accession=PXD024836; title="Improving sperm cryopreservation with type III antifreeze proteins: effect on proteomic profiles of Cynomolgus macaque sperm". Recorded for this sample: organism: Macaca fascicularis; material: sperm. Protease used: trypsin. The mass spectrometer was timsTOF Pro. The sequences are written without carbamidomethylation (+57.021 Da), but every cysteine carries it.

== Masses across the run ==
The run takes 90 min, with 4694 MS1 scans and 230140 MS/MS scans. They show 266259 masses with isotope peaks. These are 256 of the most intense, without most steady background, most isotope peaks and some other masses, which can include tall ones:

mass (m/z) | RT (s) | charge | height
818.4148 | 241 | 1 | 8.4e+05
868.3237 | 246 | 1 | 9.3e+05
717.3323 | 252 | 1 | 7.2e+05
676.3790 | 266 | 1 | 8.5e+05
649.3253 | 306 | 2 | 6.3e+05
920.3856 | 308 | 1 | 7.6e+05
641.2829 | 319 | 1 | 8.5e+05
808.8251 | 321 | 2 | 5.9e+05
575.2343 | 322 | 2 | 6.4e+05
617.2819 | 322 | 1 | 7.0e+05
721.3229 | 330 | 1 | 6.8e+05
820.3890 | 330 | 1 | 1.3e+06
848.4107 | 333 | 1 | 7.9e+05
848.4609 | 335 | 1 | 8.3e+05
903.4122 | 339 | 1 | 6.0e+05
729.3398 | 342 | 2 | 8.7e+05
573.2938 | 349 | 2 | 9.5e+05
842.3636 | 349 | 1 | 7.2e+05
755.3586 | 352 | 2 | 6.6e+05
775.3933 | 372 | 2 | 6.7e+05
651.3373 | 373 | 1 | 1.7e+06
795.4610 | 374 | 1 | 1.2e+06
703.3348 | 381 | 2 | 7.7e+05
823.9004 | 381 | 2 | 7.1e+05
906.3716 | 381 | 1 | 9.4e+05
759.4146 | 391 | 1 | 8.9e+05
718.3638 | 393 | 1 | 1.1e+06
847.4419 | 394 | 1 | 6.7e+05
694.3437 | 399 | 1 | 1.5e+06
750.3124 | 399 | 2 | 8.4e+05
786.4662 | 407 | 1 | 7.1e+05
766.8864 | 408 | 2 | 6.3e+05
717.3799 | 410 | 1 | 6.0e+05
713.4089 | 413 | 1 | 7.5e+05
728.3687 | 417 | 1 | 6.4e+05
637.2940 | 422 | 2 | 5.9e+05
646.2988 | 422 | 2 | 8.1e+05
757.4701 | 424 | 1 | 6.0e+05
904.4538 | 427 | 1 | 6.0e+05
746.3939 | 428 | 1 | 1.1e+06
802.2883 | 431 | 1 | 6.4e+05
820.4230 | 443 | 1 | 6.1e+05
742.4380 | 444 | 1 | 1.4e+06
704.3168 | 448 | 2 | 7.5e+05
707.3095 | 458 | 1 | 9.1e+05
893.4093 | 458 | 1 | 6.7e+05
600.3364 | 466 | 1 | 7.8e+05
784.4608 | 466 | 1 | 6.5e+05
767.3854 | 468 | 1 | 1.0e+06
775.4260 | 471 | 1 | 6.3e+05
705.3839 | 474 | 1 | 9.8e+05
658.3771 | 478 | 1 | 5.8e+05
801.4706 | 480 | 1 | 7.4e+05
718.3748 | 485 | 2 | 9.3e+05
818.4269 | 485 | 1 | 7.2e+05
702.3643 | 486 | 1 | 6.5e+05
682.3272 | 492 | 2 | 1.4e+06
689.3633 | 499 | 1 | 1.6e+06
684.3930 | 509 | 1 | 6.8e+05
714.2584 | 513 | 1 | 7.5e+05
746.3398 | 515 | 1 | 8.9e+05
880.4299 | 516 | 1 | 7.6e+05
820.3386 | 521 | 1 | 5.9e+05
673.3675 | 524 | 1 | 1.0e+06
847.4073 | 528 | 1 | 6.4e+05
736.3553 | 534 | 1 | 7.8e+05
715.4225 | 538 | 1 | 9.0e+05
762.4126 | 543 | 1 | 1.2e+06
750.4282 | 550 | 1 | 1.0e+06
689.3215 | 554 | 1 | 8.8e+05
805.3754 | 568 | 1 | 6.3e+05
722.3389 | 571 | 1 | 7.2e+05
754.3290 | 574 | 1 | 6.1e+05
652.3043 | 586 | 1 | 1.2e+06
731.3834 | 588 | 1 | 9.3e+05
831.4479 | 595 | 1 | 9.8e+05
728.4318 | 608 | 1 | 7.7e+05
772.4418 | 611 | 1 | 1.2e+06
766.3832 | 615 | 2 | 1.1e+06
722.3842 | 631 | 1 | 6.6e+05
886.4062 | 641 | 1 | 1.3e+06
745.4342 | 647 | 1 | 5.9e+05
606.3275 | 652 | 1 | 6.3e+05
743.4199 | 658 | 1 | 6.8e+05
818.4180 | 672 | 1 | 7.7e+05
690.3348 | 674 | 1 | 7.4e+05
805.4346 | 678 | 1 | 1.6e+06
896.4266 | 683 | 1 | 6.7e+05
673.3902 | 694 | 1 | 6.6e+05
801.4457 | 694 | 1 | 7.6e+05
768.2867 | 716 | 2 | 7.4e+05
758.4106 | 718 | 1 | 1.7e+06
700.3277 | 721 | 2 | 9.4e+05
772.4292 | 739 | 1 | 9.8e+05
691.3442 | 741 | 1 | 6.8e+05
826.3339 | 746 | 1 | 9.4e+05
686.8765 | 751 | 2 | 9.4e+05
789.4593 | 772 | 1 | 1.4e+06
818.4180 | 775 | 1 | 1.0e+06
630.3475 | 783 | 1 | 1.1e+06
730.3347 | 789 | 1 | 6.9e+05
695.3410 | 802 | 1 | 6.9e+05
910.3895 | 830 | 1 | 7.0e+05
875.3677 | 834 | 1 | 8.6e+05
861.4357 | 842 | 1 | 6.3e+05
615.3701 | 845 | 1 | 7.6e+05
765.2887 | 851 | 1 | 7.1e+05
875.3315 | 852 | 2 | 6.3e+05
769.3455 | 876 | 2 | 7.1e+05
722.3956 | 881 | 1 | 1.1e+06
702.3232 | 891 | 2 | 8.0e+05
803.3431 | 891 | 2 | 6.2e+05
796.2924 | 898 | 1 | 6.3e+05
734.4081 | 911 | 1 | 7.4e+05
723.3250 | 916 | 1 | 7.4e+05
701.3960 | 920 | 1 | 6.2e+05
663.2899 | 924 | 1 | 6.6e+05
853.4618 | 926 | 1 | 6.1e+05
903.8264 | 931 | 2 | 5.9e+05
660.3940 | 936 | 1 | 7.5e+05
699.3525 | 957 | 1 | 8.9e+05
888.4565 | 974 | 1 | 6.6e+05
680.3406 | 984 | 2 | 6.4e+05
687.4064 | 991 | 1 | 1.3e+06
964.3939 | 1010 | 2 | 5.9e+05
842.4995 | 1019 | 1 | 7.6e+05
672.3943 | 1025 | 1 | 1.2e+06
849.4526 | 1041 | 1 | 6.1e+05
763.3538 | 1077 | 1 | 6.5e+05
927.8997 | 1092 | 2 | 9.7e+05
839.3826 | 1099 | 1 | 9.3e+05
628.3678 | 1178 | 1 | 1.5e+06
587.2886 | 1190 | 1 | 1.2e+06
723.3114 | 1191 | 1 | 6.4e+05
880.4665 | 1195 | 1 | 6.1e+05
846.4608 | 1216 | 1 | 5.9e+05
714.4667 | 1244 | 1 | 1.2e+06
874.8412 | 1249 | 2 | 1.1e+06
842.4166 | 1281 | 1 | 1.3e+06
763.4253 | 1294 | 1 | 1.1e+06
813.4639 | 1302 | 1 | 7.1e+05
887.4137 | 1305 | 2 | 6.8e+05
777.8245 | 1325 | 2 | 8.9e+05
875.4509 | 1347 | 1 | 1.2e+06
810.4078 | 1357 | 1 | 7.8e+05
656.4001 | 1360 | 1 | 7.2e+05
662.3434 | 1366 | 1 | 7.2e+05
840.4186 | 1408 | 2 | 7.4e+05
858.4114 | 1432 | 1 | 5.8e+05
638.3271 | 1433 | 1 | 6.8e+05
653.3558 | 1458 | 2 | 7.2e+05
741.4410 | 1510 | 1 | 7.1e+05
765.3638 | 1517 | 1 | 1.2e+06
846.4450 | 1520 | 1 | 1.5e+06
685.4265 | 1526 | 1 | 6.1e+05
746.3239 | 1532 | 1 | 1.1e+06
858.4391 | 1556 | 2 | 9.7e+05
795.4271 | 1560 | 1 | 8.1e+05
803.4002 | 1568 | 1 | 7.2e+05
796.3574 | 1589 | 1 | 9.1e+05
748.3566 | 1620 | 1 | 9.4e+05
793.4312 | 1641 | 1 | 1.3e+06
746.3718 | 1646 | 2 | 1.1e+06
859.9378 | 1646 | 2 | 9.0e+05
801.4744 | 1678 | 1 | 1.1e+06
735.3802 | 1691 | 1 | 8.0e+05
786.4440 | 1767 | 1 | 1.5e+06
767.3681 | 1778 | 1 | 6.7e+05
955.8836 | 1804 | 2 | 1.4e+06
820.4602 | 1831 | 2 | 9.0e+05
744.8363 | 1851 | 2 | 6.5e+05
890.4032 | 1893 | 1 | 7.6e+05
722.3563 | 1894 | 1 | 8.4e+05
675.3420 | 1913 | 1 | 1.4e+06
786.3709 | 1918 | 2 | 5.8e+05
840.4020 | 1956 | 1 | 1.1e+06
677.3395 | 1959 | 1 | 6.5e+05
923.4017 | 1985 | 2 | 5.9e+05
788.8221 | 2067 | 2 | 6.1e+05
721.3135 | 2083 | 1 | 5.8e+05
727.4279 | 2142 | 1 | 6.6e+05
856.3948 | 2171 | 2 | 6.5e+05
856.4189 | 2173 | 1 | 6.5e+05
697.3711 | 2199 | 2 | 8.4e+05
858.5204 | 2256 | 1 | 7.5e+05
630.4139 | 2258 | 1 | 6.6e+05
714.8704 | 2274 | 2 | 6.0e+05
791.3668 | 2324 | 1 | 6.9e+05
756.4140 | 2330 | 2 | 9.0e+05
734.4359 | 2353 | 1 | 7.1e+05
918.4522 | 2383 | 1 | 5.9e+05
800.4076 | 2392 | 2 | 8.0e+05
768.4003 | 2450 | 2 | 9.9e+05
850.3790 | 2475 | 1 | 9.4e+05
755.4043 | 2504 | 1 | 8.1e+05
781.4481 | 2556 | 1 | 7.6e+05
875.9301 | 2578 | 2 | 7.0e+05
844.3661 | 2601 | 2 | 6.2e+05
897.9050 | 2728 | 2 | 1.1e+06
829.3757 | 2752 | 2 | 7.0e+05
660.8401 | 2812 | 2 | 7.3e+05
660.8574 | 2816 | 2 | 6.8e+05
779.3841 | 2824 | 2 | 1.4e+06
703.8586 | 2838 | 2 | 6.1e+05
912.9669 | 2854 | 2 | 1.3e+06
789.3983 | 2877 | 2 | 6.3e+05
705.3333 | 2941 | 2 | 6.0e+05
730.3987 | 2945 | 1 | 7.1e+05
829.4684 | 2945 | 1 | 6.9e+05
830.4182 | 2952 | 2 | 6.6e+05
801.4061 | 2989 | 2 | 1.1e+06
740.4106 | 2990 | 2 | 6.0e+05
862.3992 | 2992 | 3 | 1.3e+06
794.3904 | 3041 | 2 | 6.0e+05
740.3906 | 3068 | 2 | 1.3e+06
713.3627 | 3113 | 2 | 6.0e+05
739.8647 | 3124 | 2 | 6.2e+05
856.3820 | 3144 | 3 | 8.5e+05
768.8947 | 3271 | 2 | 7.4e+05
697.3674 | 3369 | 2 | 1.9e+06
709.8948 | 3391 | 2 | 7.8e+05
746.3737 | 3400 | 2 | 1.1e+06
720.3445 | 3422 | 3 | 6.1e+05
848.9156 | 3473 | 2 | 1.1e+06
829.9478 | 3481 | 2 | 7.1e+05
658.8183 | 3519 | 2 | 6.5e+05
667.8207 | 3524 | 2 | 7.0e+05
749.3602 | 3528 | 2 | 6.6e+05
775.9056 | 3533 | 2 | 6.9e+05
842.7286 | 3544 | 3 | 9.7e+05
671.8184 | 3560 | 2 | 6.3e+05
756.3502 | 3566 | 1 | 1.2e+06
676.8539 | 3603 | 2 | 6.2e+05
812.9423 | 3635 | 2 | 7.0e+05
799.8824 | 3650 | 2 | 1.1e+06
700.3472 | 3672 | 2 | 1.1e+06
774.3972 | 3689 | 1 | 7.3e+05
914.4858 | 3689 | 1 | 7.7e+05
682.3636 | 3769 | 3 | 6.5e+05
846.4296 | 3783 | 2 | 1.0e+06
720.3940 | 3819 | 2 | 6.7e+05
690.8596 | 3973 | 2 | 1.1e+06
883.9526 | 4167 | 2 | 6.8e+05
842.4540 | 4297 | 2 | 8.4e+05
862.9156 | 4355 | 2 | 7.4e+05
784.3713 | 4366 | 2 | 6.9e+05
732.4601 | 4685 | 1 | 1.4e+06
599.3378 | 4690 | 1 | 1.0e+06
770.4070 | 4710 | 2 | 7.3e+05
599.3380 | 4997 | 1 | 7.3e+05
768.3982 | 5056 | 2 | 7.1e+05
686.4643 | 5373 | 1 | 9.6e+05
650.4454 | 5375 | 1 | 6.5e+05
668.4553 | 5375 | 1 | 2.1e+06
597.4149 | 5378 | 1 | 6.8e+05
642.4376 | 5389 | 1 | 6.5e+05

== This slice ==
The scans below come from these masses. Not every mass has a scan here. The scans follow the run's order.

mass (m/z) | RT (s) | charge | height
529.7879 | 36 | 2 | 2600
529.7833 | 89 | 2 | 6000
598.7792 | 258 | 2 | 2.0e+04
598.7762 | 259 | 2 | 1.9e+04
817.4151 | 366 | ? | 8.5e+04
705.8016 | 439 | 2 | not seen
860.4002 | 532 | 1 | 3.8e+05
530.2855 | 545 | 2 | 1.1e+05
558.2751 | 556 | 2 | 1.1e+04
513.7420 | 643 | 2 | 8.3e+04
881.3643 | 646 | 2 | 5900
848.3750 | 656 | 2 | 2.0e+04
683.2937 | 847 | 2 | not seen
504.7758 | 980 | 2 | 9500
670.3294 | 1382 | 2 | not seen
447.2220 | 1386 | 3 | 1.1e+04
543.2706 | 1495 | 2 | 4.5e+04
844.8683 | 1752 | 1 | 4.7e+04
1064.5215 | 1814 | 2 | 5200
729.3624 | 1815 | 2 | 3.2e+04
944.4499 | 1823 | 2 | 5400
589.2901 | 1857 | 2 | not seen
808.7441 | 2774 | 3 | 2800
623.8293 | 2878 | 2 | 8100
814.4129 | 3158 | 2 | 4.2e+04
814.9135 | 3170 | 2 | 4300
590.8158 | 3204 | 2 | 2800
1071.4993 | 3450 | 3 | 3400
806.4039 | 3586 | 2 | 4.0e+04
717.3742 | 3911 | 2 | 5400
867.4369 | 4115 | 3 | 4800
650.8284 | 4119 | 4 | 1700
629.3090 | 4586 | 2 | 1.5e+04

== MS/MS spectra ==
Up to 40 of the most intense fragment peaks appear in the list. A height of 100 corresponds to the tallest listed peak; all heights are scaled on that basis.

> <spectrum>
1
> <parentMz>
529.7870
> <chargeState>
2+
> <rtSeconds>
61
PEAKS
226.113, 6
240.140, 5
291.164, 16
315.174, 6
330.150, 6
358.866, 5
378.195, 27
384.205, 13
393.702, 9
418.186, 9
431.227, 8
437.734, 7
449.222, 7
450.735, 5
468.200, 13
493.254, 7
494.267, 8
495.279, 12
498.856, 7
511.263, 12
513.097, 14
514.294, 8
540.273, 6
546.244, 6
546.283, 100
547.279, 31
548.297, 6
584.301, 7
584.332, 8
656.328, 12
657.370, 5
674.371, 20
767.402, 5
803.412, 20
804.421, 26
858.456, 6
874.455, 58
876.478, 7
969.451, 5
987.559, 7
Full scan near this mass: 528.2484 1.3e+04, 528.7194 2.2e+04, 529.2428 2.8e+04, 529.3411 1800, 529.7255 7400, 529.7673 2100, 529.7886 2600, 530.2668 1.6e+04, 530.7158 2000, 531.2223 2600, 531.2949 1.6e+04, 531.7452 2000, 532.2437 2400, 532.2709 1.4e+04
Rank 1: ALAEKPASSGK [firm]
Fragment annotation: y3 = 291.164; y4 = 378.195; y8-NH3^2 = 393.702; y5-H2O = 431.227; y9^2 = 437.734; y10^2 = 494.267; b5-H2O = 495.279; y6 = 546.283; y7 = 674.371; y8 = 803.412; y9 = 874.455; y10 = 987.559

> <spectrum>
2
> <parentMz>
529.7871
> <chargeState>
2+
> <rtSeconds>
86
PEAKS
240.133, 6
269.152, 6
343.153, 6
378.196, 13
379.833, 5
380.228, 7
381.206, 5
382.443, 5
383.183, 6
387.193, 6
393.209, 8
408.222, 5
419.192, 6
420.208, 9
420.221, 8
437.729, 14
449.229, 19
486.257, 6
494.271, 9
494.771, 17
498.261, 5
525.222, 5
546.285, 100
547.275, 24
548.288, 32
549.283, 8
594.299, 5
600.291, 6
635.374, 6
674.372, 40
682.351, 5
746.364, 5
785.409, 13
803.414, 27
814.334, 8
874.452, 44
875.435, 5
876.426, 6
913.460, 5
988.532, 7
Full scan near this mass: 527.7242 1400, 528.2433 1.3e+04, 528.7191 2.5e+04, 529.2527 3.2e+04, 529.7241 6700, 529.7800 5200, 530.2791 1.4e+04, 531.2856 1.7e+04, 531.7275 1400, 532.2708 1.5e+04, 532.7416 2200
The same precursor as scan 1 and at about the same time. The peaks in common include scan 1's y4, y6, y7, y8, y9, y9^2 and y10^2.
Rank 1: ALAEKPASSGK [firm]
Fragment annotation: y4 = 378.196; y8-H2O^2 = 393.209; y9^2 = 437.729; y5 = 449.229; y10^2 = 494.271; y6 = 546.285; y7 = 674.372; y8-H2O = 785.409; y8 = 803.414; y9 = 874.452

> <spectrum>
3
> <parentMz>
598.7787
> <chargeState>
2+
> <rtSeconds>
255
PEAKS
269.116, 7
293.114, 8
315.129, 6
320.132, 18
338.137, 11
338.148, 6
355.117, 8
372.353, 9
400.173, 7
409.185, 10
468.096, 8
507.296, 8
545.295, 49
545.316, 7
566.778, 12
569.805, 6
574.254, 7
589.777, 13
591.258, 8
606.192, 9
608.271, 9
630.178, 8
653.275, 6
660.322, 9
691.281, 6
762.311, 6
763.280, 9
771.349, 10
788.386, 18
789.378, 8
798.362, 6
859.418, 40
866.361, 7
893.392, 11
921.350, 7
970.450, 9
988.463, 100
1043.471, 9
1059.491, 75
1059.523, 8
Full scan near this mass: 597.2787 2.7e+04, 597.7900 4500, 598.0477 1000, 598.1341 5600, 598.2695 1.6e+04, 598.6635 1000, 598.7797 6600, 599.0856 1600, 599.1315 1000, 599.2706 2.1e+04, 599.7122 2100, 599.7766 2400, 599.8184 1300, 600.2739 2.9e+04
Rank 1: HAEAQDQLER [firm]
Fragment annotation: int(AQD) = 315.129; b3-H2O = 320.132; b3 = 338.148; b4 = 409.185; y4 = 545.295; precursor-H2O^2 = 589.777; y5 = 660.322; b7-H2O = 762.311; b7-NH3 = 763.280; y6-NH3 = 771.349; y6 = 788.386; y7 = 859.418; b8 = 893.392; y8-H2O = 970.450; y8 = 988.463; y9 = 1059.491

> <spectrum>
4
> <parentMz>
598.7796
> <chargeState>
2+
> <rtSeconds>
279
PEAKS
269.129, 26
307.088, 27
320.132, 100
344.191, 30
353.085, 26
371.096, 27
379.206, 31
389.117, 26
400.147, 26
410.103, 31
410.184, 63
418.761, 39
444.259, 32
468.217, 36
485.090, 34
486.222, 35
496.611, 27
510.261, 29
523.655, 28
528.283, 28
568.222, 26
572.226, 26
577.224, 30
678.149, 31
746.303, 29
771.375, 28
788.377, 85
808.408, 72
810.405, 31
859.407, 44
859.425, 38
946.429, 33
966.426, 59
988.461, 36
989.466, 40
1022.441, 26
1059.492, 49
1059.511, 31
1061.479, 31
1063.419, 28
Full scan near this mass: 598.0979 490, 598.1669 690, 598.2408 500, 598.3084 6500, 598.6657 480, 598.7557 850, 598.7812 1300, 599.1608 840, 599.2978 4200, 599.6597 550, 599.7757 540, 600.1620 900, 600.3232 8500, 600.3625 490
Same precursor as scan 3 and at about the same time. Shared peaks include that scan's y6, y7, y8 and y9.
Rank 1: HAEAQDQLER [firm]
Fragment annotation: b5^2 = 269.129; b3-H2O = 320.132; y8-NH3^2 = 486.222; y4-NH3 = 528.283; y6-NH3 = 771.375; y6 = 788.377; y7 = 859.425; y8 = 988.461; y8 M+1 = 989.466; b9 = 1022.441; y9 = 1059.511

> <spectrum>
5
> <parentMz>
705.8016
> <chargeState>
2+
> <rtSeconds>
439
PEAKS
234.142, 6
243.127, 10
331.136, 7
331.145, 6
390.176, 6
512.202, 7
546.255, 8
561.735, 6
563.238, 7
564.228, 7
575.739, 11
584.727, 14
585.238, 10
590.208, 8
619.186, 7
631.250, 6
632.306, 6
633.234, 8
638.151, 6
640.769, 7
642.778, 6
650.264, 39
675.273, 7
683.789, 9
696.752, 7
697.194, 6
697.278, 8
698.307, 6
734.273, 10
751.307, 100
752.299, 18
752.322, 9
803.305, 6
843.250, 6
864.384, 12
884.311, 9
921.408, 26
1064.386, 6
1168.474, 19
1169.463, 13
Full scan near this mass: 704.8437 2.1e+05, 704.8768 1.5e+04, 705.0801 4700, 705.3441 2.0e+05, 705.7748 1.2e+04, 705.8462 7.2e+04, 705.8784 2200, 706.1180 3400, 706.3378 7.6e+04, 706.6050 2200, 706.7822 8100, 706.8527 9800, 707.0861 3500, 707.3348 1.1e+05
Rank 1: LESCGITSNNCR [firm]
Fragment annotation: y4 = 563.238; y10-H2O^2 = 575.739; y5-NH3 = 633.234; y5 = 650.264; precursor-NH3^2 = 697.278; y6-NH3 = 734.273; y6 = 751.307; y7 = 864.384; y8 = 921.408; y10 = 1168.474

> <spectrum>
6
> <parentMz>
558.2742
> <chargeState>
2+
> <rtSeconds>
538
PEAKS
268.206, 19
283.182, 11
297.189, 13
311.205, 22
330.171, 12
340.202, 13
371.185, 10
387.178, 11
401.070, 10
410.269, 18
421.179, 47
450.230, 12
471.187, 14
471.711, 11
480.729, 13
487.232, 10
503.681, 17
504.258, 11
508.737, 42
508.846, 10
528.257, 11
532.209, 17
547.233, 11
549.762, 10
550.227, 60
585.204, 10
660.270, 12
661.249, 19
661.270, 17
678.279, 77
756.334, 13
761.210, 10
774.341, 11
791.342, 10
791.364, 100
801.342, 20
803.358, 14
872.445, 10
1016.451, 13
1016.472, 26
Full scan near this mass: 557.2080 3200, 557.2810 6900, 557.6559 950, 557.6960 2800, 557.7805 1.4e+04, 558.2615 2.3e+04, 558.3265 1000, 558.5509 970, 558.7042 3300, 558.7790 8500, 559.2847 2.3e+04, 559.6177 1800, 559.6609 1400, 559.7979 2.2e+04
Rank 1: VGS[Dehydrated]VLQEGCGK [good]
Fragment annotation: y7-H2O^2 = 387.178; y4 = 421.179; y9-NH3^2 = 471.711; y10^2 = 508.737; y5-H2O = 532.209; precursor-NH3^2 = 549.762; y5 = 550.227; y6-H2O = 660.270; y6-NH3 = 661.249; y6 = 678.279; y7-NH3 = 774.341; y7 = 791.364; y10 = 1016.472

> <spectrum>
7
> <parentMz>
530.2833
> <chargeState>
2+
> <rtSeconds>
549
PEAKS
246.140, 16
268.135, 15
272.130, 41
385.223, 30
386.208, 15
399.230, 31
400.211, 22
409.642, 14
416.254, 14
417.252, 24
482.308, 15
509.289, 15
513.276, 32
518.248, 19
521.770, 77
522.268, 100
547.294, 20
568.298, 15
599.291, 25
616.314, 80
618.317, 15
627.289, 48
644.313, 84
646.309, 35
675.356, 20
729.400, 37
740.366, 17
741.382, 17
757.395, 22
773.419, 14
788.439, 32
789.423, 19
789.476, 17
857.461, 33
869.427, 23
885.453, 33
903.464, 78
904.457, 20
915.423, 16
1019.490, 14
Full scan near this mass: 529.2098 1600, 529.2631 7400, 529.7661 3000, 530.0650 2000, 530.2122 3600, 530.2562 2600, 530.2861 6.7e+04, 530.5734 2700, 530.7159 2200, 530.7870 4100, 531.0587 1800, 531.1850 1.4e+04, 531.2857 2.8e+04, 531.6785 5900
Rank 1: RDLQMLQR [firm]
Fragment annotation: b2 = 272.130; y6-NH3^2 = 386.208; y3-NH3 = 399.230; y3 = 416.254; b4 = 513.276; precursor-NH3^2 = 521.770; precursor-NH3^2 M+1 = 522.268; y4 = 547.294; b5-NH3 = 627.289; b5 = 644.313; y5 = 675.356; a6 = 729.400; b6-NH3 = 740.366; b6 = 757.395; y6 = 788.439; a7 = 857.461; b7 = 885.453; y7 = 903.464

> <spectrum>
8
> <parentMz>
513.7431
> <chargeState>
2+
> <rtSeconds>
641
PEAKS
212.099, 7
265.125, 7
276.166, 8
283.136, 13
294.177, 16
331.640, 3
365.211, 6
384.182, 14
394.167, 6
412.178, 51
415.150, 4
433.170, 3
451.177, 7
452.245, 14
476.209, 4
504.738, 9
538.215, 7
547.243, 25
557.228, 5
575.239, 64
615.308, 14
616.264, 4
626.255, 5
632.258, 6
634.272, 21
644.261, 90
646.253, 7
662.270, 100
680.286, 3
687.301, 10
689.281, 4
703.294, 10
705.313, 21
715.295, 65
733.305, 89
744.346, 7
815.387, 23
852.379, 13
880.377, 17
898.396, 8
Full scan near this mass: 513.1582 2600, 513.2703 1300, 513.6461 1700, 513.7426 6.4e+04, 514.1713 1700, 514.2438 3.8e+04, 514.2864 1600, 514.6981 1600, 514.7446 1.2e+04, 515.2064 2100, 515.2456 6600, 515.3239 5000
Rank 1: QT[Dehydrated]AEYSAFK [good]
Fragment annotation: b2 = 212.099; b3-H2O = 265.125; y2-H2O = 276.166; b3 = 283.136; y2 = 294.177; y3 = 365.211; a4 = 384.182; b4-H2O = 394.167; b4 = 412.178; int(AEYS) = 451.177; y4 = 452.245; precursor-H2O^2 = 504.738; a5 = 547.243; b5-H2O = 557.228; b5 = 575.239; y5 = 615.308; a6 = 634.272; b6-H2O = 644.261; b6 = 662.270; a7 = 705.313; b7-H2O = 715.295; b7 = 733.305; y6 = 744.346; y7 = 815.387; a8 = 852.379; b8 = 880.377

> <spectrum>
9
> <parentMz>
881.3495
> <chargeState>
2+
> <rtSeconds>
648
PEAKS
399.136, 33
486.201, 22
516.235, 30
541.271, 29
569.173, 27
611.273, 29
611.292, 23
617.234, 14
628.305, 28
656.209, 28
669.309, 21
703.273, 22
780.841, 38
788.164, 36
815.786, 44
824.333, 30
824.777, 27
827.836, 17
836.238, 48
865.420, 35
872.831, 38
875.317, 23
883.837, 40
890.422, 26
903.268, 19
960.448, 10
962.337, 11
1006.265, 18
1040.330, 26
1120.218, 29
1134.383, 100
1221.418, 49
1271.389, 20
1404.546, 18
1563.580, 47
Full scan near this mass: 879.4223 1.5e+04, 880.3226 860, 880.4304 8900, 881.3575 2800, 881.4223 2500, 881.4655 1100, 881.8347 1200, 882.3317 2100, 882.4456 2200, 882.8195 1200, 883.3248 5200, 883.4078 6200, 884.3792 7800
Rank 1: NAVQQSPEHDPCGCY [fair]
Fragment annotation: y3 = 399.136; b5 = 541.271; b6-NH3 = 611.273; b6 = 628.305; y5 = 656.209; y14^2 = 824.333; precursor-NH3^2 = 872.831; y9 = 1134.383; y10 = 1221.418; b14-NH3 = 1563.580

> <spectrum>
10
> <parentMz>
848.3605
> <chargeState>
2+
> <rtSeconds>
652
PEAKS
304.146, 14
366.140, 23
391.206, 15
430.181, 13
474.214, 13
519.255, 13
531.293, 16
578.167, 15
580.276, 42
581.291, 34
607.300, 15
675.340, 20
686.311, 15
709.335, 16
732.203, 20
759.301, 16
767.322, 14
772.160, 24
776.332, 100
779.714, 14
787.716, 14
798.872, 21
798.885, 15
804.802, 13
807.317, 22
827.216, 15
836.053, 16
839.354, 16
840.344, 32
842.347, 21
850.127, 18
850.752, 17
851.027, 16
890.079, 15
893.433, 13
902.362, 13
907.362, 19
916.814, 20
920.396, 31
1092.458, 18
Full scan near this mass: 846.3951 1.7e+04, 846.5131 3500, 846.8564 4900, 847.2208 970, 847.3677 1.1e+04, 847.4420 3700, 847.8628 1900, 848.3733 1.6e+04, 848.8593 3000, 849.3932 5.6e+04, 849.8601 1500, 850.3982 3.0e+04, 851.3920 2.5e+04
Rank 1: KTEDMSDLPCESQR [good]
Fragment annotation: b4 = 474.214; y4 = 519.255; y6-NH3 = 759.301; y6 = 776.332; b7 = 807.317; precursor-H2O^2 = 839.354; b8 = 920.396

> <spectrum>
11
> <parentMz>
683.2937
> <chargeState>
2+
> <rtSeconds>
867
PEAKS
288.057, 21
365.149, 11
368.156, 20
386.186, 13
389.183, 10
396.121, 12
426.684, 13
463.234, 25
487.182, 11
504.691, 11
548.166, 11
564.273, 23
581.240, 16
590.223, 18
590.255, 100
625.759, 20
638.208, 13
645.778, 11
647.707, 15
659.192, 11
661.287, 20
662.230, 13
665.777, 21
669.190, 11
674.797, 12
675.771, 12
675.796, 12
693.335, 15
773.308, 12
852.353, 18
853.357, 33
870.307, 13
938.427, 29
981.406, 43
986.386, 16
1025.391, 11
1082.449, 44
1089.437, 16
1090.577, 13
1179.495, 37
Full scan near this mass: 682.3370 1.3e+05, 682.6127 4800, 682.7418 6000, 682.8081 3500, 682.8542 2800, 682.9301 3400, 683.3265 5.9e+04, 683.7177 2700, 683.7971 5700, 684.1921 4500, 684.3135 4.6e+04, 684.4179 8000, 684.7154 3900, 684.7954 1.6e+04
Rank 1: WPTECQTGQMK [firm]
Fragment annotation: y3-NH3 = 389.183; y7^2 = 426.684; y4 = 463.234; y5 = 564.273; y10-H2O^2 = 581.240; y10^2 = 590.255; y7 = 852.353; y8 = 981.406; y9 = 1082.449; y10 = 1179.495

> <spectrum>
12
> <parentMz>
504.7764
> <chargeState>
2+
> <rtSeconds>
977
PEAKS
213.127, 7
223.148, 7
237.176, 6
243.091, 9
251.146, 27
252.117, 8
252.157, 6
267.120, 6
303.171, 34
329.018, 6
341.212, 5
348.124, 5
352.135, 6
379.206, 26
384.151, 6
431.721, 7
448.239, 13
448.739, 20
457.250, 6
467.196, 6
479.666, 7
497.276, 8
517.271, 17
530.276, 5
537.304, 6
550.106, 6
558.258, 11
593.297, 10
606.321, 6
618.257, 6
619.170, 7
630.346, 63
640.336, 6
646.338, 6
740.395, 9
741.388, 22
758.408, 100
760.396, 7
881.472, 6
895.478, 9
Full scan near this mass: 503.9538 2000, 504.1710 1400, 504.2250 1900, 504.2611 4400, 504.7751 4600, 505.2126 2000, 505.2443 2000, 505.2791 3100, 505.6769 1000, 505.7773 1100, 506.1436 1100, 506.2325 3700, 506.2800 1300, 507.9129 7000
Rank 1: LHQLVDQR [firm]
Fragment annotation: b2 = 251.146; y2 = 303.171; b3 = 379.206; y7^2 = 448.239; y4 = 517.271; y5 = 630.346; y6-H2O = 740.395; y6-NH3 = 741.388; y6 = 758.408; y7 = 895.478

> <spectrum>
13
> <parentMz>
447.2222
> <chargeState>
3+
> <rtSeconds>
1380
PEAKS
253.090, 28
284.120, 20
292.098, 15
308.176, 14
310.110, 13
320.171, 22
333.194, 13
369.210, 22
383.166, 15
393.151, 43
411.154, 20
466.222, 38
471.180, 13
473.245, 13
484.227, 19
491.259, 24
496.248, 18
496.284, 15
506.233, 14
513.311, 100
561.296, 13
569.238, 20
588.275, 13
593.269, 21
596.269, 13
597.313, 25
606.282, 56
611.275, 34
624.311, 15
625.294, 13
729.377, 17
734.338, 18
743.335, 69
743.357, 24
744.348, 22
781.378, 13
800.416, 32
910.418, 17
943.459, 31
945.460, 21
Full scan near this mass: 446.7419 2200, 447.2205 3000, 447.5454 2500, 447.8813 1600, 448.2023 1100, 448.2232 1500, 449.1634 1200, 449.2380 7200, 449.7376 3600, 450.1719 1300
Rank 1: PEGLSIHDGTWK [firm]
Fragment annotation: b3 = 284.120; y2 = 333.194; b5-H2O = 466.222; y4-H2O = 473.245; y4 = 491.259; y5-H2O = 588.275; b6 = 597.313; y5 = 606.282; y6 = 743.357; y8 = 943.459

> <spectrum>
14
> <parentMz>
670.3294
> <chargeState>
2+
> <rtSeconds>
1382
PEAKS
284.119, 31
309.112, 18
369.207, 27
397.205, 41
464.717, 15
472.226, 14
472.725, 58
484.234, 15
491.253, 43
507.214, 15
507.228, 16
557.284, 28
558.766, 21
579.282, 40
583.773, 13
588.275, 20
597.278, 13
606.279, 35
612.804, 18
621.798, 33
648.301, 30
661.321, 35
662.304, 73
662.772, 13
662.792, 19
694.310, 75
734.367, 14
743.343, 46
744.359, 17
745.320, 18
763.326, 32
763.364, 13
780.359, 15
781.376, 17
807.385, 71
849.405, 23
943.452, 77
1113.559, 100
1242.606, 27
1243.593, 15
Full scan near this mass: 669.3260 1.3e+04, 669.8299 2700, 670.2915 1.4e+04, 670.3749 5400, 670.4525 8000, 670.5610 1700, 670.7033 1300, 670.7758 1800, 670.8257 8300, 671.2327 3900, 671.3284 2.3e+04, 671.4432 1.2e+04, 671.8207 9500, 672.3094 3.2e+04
The same neutral mass as scan 13, at another charge and at about the same time. Shared peaks include that scan's b3, y4, y5, y6 and y8.
Rank 1: PEGLSIHDGTWK [firm]
Fragment annotation: b3 = 284.119; a4 = 369.207; b4 = 397.205; y8^2 = 472.226; b5 = 484.234; y4 = 491.253; y10^2 = 557.284; y5-H2O = 588.275; b11^2 = 597.278; y5 = 606.279; y11-H2O^2 = 612.804; y11^2 = 621.798; precursor-H2O^2 = 661.321; b7 = 734.367; y6 = 743.343; b8 = 849.405; y8 = 943.452; y10 = 1113.559; y11 = 1242.606

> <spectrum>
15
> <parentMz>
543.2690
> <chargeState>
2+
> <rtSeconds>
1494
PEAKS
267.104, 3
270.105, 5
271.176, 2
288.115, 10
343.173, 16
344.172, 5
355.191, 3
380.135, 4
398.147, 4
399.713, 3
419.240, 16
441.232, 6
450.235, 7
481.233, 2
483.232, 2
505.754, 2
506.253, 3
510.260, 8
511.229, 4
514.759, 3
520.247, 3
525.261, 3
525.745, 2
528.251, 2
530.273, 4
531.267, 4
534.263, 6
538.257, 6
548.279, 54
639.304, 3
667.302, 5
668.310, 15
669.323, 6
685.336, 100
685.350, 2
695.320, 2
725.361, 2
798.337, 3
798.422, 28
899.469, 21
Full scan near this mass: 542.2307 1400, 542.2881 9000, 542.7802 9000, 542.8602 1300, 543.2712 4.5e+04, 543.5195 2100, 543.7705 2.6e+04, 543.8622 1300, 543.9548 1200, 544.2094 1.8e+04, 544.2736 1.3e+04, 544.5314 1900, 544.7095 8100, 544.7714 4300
Rank 1: GETLHEMLR [firm]
Fragment annotation: int(HE) = 267.104; b3-H2O = 270.105; y2-NH3 = 271.176; b3 = 288.115; y5^2 = 343.173; int(HEM-H2O) = 380.135; int(HEM) = 398.147; y6^2 = 399.713; y3 = 419.240; y7-H2O^2 = 441.232; y7^2 = 450.235; int(ETLH) = 481.233; y8-H2O^2 = 505.754; a5 = 510.260; int(LHEM) = 511.229; y8^2 = 514.759; b5-H2O = 520.247; y4-H2O = 530.273; precursor-H2O^2 = 534.263; b5 = 538.257; y4 = 548.279; a6 = 639.304; b6 = 667.302; y5-NH3 = 668.310; y5 = 685.336; b7 = 798.337; y6 = 798.422; y7 = 899.469

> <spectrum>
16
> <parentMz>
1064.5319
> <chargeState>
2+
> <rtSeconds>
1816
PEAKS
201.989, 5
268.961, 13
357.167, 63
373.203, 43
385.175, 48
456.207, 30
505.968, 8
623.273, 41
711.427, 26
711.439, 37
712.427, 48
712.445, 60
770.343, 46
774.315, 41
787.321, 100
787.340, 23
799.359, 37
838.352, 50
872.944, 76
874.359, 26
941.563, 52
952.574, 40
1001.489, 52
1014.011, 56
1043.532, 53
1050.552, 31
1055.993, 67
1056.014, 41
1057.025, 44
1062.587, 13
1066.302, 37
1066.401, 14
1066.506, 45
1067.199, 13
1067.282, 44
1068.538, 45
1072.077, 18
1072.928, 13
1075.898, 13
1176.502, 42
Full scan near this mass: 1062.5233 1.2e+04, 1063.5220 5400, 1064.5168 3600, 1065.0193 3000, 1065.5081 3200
Rank 1: no peptide assigned

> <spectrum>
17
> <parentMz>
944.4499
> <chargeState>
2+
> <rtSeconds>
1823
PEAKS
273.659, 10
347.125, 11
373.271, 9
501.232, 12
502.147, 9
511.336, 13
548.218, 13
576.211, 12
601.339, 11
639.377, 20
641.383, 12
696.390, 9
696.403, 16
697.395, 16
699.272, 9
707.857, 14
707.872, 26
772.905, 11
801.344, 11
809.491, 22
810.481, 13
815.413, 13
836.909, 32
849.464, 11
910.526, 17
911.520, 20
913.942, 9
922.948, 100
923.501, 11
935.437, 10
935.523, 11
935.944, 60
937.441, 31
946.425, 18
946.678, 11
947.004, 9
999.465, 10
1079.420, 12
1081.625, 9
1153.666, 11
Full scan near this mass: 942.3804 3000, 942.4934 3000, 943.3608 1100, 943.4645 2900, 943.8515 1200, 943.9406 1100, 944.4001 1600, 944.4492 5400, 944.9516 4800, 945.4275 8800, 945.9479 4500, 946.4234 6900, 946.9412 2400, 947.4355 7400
Rank 1: SEEETCAK[Carbamyl]TLGEHIIK [tentative]
Fragment annotation: y3 = 373.271; a5 = 548.218; b5 = 576.211; y5 = 639.377; y6 = 696.403; y7 = 809.491; y8 = 910.526; precursor-H2O^2 = 935.437; precursor-NH3^2 = 935.944; b9 = 1079.420; y9 = 1081.625

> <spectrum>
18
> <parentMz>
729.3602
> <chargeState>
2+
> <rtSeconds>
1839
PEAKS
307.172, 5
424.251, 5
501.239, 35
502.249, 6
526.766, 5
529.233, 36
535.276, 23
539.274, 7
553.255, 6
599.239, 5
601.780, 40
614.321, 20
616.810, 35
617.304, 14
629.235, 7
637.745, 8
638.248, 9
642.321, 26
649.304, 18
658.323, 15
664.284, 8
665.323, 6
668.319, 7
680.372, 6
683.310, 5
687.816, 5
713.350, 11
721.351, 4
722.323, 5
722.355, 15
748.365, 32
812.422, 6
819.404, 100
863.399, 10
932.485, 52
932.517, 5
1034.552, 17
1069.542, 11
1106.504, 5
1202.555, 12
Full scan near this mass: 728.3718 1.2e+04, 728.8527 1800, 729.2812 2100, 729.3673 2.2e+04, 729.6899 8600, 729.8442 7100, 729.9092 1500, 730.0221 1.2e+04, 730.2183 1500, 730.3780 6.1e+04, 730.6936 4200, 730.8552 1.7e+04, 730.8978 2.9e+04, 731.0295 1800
Rank 1: AALPAQELE[Dehydrated]EYNK [speculative]; alternatively AALPAQE[Dehydrated]LEEYNK [speculative]
Fragment annotation, assuming the first: b5 = 424.251; b6-NH3 = 535.276; y4 = 553.255; y10^2 = 601.780; y11^2 = 658.323; y5 = 664.284; y10 = 1202.555

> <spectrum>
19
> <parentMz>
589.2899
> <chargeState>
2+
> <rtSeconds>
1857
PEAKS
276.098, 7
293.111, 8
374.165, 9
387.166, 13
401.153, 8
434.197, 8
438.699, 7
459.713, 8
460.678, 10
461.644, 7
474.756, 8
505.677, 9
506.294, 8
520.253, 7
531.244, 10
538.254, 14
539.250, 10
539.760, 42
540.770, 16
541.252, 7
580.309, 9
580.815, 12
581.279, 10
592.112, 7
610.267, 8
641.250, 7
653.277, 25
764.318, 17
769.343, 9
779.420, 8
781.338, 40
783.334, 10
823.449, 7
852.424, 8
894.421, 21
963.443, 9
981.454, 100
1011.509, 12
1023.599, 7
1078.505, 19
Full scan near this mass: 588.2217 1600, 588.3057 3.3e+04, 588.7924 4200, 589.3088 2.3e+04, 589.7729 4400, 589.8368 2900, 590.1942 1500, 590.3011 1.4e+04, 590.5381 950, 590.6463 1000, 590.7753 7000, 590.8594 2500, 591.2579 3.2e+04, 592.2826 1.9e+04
Rank 1: VPSLQDTFDR [firm]
Fragment annotation: y9-NH3^2 = 531.244; y4 = 538.254; y9^2 = 539.760; int(PSLQD) = 541.252; y5 = 653.277; y6-NH3 = 764.318; y6 = 781.338; y7 = 894.421; y8-H2O = 963.443; y8 = 981.454; y9 = 1078.505

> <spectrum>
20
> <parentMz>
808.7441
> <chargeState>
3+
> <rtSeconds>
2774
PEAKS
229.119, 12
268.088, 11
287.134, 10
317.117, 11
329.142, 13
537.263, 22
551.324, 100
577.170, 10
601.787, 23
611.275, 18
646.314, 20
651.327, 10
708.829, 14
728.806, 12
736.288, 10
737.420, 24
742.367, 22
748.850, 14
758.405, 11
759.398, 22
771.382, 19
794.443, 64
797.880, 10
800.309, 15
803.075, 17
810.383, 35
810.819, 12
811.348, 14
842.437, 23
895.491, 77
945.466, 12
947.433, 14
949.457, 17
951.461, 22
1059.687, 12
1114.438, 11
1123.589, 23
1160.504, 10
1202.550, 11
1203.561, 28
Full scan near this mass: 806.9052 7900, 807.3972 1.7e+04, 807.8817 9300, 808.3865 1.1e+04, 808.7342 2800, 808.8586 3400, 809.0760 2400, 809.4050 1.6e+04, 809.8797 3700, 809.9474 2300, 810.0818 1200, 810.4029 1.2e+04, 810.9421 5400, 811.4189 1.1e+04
Rank 1: LPSGQYLQGEEVDLTGSVPVHAK [good]
Fragment annotation: y5 = 551.324; b6 = 646.314; y7 = 737.420; b7-NH3 = 742.367; b7 = 759.398; y8 = 794.443; precursor-NH3^3 = 803.075; y9 = 895.491; y11 = 1123.589; b11 = 1202.550

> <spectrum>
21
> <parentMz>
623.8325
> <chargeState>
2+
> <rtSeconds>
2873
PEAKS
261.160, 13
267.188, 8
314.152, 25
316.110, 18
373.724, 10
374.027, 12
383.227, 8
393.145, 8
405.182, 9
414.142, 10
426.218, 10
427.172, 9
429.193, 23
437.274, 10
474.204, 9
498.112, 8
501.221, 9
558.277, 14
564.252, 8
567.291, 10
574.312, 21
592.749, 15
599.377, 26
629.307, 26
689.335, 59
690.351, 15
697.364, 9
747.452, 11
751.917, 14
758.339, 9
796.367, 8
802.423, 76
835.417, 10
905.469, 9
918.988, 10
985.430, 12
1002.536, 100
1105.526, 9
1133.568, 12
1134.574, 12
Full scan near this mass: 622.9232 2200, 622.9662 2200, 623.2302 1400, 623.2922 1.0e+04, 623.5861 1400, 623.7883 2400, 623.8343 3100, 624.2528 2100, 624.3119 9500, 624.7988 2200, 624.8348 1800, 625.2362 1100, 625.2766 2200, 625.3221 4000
Rank 1: IMSILDEAINK [firm]
Fragment annotation: b3-H2O = 314.152; int(DEA) = 316.110; int(LDEA) = 429.193; y10^2 = 567.291; y5 = 574.312; y6 = 689.335; y7 = 802.423; y9 = 1002.536; y10 = 1133.568; y10 M+1 = 1134.574

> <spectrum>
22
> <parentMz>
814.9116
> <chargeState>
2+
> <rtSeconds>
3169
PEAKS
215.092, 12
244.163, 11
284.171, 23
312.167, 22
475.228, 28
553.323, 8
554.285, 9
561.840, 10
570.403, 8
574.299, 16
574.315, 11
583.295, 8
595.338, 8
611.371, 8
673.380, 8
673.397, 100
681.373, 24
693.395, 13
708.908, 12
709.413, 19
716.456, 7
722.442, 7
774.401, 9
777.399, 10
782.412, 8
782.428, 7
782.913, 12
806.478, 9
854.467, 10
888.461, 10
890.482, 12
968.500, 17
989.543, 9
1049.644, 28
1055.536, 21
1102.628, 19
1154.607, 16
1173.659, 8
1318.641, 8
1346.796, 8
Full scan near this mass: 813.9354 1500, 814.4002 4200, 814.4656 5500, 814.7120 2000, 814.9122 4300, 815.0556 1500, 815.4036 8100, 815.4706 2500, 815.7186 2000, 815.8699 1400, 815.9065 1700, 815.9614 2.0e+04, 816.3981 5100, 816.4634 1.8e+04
Rank 1: EAMLEM[Oxidation]LLQHQIR isolated at M+1 [tentative]; alternatively EAM[Oxidation]LEMLLQHQIR isolated at M+1 [speculative]
Fragment annotation, assuming the first: y4 = 553.323; y5 = 681.373

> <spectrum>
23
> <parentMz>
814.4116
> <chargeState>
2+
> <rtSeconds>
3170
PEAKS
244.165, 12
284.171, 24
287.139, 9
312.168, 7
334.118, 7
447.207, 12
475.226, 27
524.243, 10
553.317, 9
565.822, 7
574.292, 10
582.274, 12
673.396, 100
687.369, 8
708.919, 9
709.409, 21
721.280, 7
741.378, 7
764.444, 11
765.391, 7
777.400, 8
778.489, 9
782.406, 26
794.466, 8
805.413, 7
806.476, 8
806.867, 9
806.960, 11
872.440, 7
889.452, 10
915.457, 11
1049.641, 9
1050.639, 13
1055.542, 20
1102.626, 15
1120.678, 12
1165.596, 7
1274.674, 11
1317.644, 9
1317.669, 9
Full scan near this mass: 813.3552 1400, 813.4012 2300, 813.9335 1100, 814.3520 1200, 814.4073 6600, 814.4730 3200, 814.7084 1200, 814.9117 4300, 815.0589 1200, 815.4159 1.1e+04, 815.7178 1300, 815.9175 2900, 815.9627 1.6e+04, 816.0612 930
Rank 1: EAMLEM[Oxidation]LLQHQIR [fair]; alternatively EAM[Oxidation]LEMLLQHQIR [speculative]
Fragment annotation, assuming the first: y4 = 553.317; b6 = 721.280; y12-NH3^2 = 741.378; y6 = 794.466; precursor-H2O^2 = 805.413; y9-H2O = 1165.596

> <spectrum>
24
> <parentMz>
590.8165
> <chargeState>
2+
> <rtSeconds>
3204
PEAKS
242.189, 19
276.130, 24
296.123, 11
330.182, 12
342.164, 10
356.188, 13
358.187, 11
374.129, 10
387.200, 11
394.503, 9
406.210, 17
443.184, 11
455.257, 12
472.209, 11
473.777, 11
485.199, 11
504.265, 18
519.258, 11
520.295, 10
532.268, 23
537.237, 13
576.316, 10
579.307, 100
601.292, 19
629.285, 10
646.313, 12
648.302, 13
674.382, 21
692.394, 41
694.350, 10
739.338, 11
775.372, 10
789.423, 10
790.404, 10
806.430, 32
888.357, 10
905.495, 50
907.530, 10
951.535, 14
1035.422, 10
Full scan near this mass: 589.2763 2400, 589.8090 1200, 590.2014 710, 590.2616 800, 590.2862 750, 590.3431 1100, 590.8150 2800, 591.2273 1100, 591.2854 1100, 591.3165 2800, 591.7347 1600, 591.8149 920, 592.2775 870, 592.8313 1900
Rank 1: FQVNIN[Deamidated]GFLK [fair]
Fragment annotation: b2 = 276.130; int(QVNI) = 455.257; b4-NH3 = 472.209; y5 = 579.307; y6 = 692.394; y7 = 806.430; y8 = 905.495

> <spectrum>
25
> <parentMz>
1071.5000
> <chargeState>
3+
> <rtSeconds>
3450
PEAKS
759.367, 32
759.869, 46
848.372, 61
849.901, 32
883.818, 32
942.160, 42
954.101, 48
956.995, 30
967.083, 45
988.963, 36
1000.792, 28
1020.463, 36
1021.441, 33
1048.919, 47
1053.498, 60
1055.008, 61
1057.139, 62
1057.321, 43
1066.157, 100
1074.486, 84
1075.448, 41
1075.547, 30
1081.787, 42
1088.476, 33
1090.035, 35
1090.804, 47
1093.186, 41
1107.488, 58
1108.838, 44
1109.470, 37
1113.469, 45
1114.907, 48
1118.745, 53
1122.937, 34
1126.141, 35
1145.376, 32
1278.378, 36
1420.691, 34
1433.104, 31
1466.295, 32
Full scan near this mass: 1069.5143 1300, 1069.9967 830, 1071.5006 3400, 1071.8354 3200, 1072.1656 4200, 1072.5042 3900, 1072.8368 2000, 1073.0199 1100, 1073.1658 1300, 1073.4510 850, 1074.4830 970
Rank 1: TLPDKGEEACGYFLNPSLLSPECSPTTTK [tentative]
Fragment annotation: y14^2 = 759.367; y14^2 M+1 = 759.869; b15^2 = 848.372; y9 = 1020.463; b19^2 = 1053.498; y10 = 1107.488; y13 = 1420.691

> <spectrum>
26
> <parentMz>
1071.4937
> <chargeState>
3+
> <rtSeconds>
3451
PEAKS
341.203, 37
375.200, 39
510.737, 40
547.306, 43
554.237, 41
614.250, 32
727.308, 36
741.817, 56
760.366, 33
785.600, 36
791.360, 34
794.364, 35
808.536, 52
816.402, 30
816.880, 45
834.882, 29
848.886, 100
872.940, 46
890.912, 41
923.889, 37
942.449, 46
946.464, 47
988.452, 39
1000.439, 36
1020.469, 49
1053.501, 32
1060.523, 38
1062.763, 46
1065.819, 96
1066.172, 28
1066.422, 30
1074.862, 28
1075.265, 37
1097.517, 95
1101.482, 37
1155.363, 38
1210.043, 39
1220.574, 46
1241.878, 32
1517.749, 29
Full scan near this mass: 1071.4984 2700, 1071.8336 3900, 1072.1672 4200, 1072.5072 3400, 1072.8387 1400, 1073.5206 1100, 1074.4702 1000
Rank 1: TLPDKGEEACGYFLNPSLLSPECSPTTTK [good]
Fragment annotation: int(FLN) = 375.200; y9^2 = 510.737; y5 = 547.306; b14^2 = 791.360; y7 = 794.364; y15^2 = 816.402; y16^2 = 872.940; y17^2 = 946.464; b18-NH3^2 = 988.452; y9 = 1020.469; b19^2 = 1053.501; precursor-NH3^3 = 1065.819; b10 = 1101.482; y11 = 1220.574; y14 = 1517.749

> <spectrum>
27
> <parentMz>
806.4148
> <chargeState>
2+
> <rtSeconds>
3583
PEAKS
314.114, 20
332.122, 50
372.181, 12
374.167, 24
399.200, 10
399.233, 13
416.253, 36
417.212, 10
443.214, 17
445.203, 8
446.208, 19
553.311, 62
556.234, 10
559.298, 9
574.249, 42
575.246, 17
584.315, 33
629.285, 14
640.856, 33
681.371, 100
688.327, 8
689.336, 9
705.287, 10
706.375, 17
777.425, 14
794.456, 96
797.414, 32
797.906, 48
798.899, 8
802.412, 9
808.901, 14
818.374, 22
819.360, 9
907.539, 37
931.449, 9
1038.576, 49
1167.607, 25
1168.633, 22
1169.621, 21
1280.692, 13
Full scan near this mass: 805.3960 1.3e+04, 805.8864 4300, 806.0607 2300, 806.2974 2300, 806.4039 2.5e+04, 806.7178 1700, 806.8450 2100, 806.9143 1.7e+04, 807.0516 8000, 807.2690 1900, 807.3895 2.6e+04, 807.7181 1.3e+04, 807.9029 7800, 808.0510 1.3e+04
Rank 1: EAMLEMLLQHQIR [firm]
Fragment annotation: b3-H2O = 314.114; b3 = 332.122; y3-NH3 = 399.233; y3 = 416.253; a4 = 417.212; b4 = 445.203; y4 = 553.311; b5-H2O = 556.234; b5 = 574.249; y9^2 = 584.315; y10^2 = 640.856; y5 = 681.371; b6 = 705.287; y11^2 = 706.375; y6-NH3 = 777.425; y6 = 794.456; precursor-H2O^2 = 797.414; precursor-NH3^2 = 797.906; b7 = 818.374; y7 = 907.539; b8 = 931.449; y8 = 1038.576; y9 = 1167.607; y10 = 1280.692

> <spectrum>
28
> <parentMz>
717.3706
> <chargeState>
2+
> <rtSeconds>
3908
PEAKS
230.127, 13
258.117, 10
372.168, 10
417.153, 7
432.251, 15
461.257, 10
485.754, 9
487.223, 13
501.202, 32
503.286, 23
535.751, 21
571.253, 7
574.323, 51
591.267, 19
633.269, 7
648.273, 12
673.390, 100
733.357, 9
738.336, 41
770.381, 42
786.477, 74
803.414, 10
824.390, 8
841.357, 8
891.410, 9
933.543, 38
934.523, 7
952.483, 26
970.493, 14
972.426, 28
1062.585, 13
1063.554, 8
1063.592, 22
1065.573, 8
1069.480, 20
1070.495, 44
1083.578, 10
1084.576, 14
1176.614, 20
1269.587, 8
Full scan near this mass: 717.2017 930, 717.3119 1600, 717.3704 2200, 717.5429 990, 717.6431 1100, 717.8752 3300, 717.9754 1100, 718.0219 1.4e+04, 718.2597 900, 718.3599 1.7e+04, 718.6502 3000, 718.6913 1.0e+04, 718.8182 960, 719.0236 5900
Rank 1: AWNEFLVAAGLSR [firm]
Fragment annotation: a2 = 230.127; b2 = 258.117; b3 = 372.168; y4 = 432.251; b4 = 501.202; y5 = 503.286; y6 = 574.323; b5 = 648.273; y7 = 673.390; y8 = 786.477; y9 = 933.543; y10 = 1062.585; y11 = 1176.614
Likely co-fragmented peptide: KPVADCVISIPSFFTDAER/3 at m/z 718.02, with y5 = 591.267; y6 = 738.336; b7 = 770.381; b9 = 970.493; y8 = 972.426; y9 = 1069.480; b10 = 1083.578

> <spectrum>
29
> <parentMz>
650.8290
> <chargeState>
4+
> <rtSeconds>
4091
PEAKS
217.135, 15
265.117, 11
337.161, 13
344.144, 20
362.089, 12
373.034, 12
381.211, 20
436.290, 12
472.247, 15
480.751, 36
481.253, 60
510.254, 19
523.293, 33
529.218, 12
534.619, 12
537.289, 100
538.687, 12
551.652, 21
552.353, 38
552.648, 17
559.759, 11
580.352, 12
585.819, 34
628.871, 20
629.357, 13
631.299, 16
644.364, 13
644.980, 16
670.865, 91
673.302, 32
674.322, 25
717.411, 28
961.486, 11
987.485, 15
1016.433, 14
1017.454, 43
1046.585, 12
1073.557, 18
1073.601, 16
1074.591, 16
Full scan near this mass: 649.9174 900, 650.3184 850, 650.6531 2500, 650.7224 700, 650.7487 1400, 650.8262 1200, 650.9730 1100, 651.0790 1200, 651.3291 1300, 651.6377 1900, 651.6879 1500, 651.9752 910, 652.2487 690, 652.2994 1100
Rank 1: IRPGGVHQDLPLGLMDDIYEFSK [good]
Fragment annotation: y5^2 = 337.161; int(DDI) = 344.144; y3 = 381.211; b9^2 = 480.751; y4 = 510.254; b10^2 = 537.289; b6 = 580.352; b11^2 = 585.819; b13^2 = 670.865; y17^3 = 674.322; b7 = 717.411

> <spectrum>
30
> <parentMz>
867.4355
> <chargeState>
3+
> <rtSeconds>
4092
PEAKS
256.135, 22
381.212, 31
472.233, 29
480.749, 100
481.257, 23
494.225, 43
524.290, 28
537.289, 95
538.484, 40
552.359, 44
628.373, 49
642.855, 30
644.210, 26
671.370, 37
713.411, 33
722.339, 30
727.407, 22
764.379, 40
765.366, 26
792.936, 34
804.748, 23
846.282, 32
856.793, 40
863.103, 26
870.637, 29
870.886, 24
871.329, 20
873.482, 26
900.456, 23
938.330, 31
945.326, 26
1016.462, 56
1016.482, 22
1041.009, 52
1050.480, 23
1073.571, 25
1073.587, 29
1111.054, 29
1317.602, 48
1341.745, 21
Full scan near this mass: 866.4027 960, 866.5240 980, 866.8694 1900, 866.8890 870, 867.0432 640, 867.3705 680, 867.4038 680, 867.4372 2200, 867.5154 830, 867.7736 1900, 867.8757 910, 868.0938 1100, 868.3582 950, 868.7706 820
Same neutral mass as scan 29, at another charge and at about the same time. Shared peaks include that scan's b9^2, b10^2 and y3.
Rank 1: IRPGGVHQDLPLGLMDDIYEFSK [good]
Fragment annotation: y3 = 381.212; b9-NH3^2 = 472.233; b9^2 = 480.749; b10^2 = 537.289; b14^2 = 727.407; y13^2 = 764.379; b15^2 = 792.936; y8 = 1016.462; b10 = 1073.587; y11 = 1317.602

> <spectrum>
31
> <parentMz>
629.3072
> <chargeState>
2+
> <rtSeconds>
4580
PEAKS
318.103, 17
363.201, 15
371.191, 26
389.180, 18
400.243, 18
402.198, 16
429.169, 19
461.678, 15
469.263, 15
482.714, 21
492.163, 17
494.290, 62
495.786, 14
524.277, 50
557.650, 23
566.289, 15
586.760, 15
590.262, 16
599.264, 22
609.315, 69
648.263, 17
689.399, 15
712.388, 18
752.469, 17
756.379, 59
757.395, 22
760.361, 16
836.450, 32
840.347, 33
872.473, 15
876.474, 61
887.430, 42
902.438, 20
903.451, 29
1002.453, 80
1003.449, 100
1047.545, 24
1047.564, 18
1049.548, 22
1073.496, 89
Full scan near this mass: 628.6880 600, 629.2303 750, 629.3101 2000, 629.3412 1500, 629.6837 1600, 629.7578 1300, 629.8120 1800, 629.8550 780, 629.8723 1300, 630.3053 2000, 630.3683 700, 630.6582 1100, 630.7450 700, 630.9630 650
Rank 1: ALADMFDFLSK [firm]
Fragment annotation: b4 = 371.191; y4 = 494.290; y5 = 609.315; y6 = 756.379; y7 = 887.430; y8 = 1002.453; y8 M+1 = 1003.449; y9 = 1073.496

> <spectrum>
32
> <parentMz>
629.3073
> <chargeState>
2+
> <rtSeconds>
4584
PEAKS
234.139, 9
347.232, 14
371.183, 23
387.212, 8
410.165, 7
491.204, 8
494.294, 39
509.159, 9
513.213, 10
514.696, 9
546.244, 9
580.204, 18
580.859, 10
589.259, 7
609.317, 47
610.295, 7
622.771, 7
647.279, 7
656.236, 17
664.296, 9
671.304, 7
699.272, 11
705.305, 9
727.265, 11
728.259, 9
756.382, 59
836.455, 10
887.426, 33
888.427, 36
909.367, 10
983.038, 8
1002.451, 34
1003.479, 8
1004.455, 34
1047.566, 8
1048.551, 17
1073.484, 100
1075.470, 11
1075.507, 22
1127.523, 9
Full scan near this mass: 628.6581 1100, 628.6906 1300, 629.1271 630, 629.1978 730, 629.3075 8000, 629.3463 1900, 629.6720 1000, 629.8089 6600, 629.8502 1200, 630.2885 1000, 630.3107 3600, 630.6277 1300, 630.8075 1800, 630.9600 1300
The same precursor as scan 31 and at about the same time. The peaks in common include that scan's b4, y4, y5, y6, y7, y8 and y9.
Rank 1: ALADMFDFLSK [firm]
Fragment annotation: y2 = 234.139; y3 = 347.232; b4 = 371.183; int(FDF) = 410.165; y4 = 494.294; y5 = 609.317; y6 = 756.382; y7 = 887.426; y7 M+1 = 888.427; y8 = 1002.451; y9 = 1073.484

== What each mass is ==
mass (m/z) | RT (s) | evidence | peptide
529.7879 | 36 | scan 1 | ALAEKPASSGK
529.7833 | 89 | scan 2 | ALAEKPASSGK
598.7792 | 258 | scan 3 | HAEAQDQLER
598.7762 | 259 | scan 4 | HAEAQDQLER
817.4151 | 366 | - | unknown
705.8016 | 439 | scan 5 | LESCGITSNNCR
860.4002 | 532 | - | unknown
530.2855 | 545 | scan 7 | RDLQMLQR
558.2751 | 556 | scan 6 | VGS[Dehydrated]VLQEGCGK
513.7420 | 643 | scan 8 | QT[Dehydrated]AEYSAFK
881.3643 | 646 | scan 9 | NAVQQSPEHDPCGCY (uncertain)
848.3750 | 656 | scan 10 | KTEDMSDLPCESQR
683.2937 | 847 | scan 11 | WPTECQTGQMK
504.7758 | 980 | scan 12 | LHQLVDQR
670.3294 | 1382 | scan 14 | PEGLSIHDGTWK
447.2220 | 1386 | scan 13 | PEGLSIHDGTWK
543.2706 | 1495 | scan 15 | GETLHEMLR
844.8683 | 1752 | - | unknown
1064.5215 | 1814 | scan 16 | unknown
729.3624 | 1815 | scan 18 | AALPAQELE[Dehydrated]EYNK (only a guess)
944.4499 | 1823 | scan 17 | SEEETCAK[Carbamyl]TLGEHIIK (only a guess)
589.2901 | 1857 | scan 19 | VPSLQDTFDR
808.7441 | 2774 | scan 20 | LPSGQYLQGEEVDLTGSVPVHAK
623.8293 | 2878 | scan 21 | IMSILDEAINK
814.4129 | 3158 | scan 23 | EAMLEM[Oxidation]LLQHQIR (site uncertain)
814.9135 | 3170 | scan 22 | EAMLEM[Oxidation]LLQHQIR isolated at M+1 (uncertain)
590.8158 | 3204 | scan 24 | FQVNIN[Deamidated]GFLK (uncertain)
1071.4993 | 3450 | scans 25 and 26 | TLPDKGEEACGYFLNPSLLSPECSPTTTK
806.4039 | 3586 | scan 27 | EAMLEMLLQHQIR
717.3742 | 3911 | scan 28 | AWNEFLVAAGLSR
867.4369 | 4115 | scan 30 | IRPGGVHQDLPLGLMDDIYEFSK
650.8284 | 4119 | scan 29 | IRPGGVHQDLPLGLMDDIYEFSK
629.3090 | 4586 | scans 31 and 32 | ALADMFDFLSK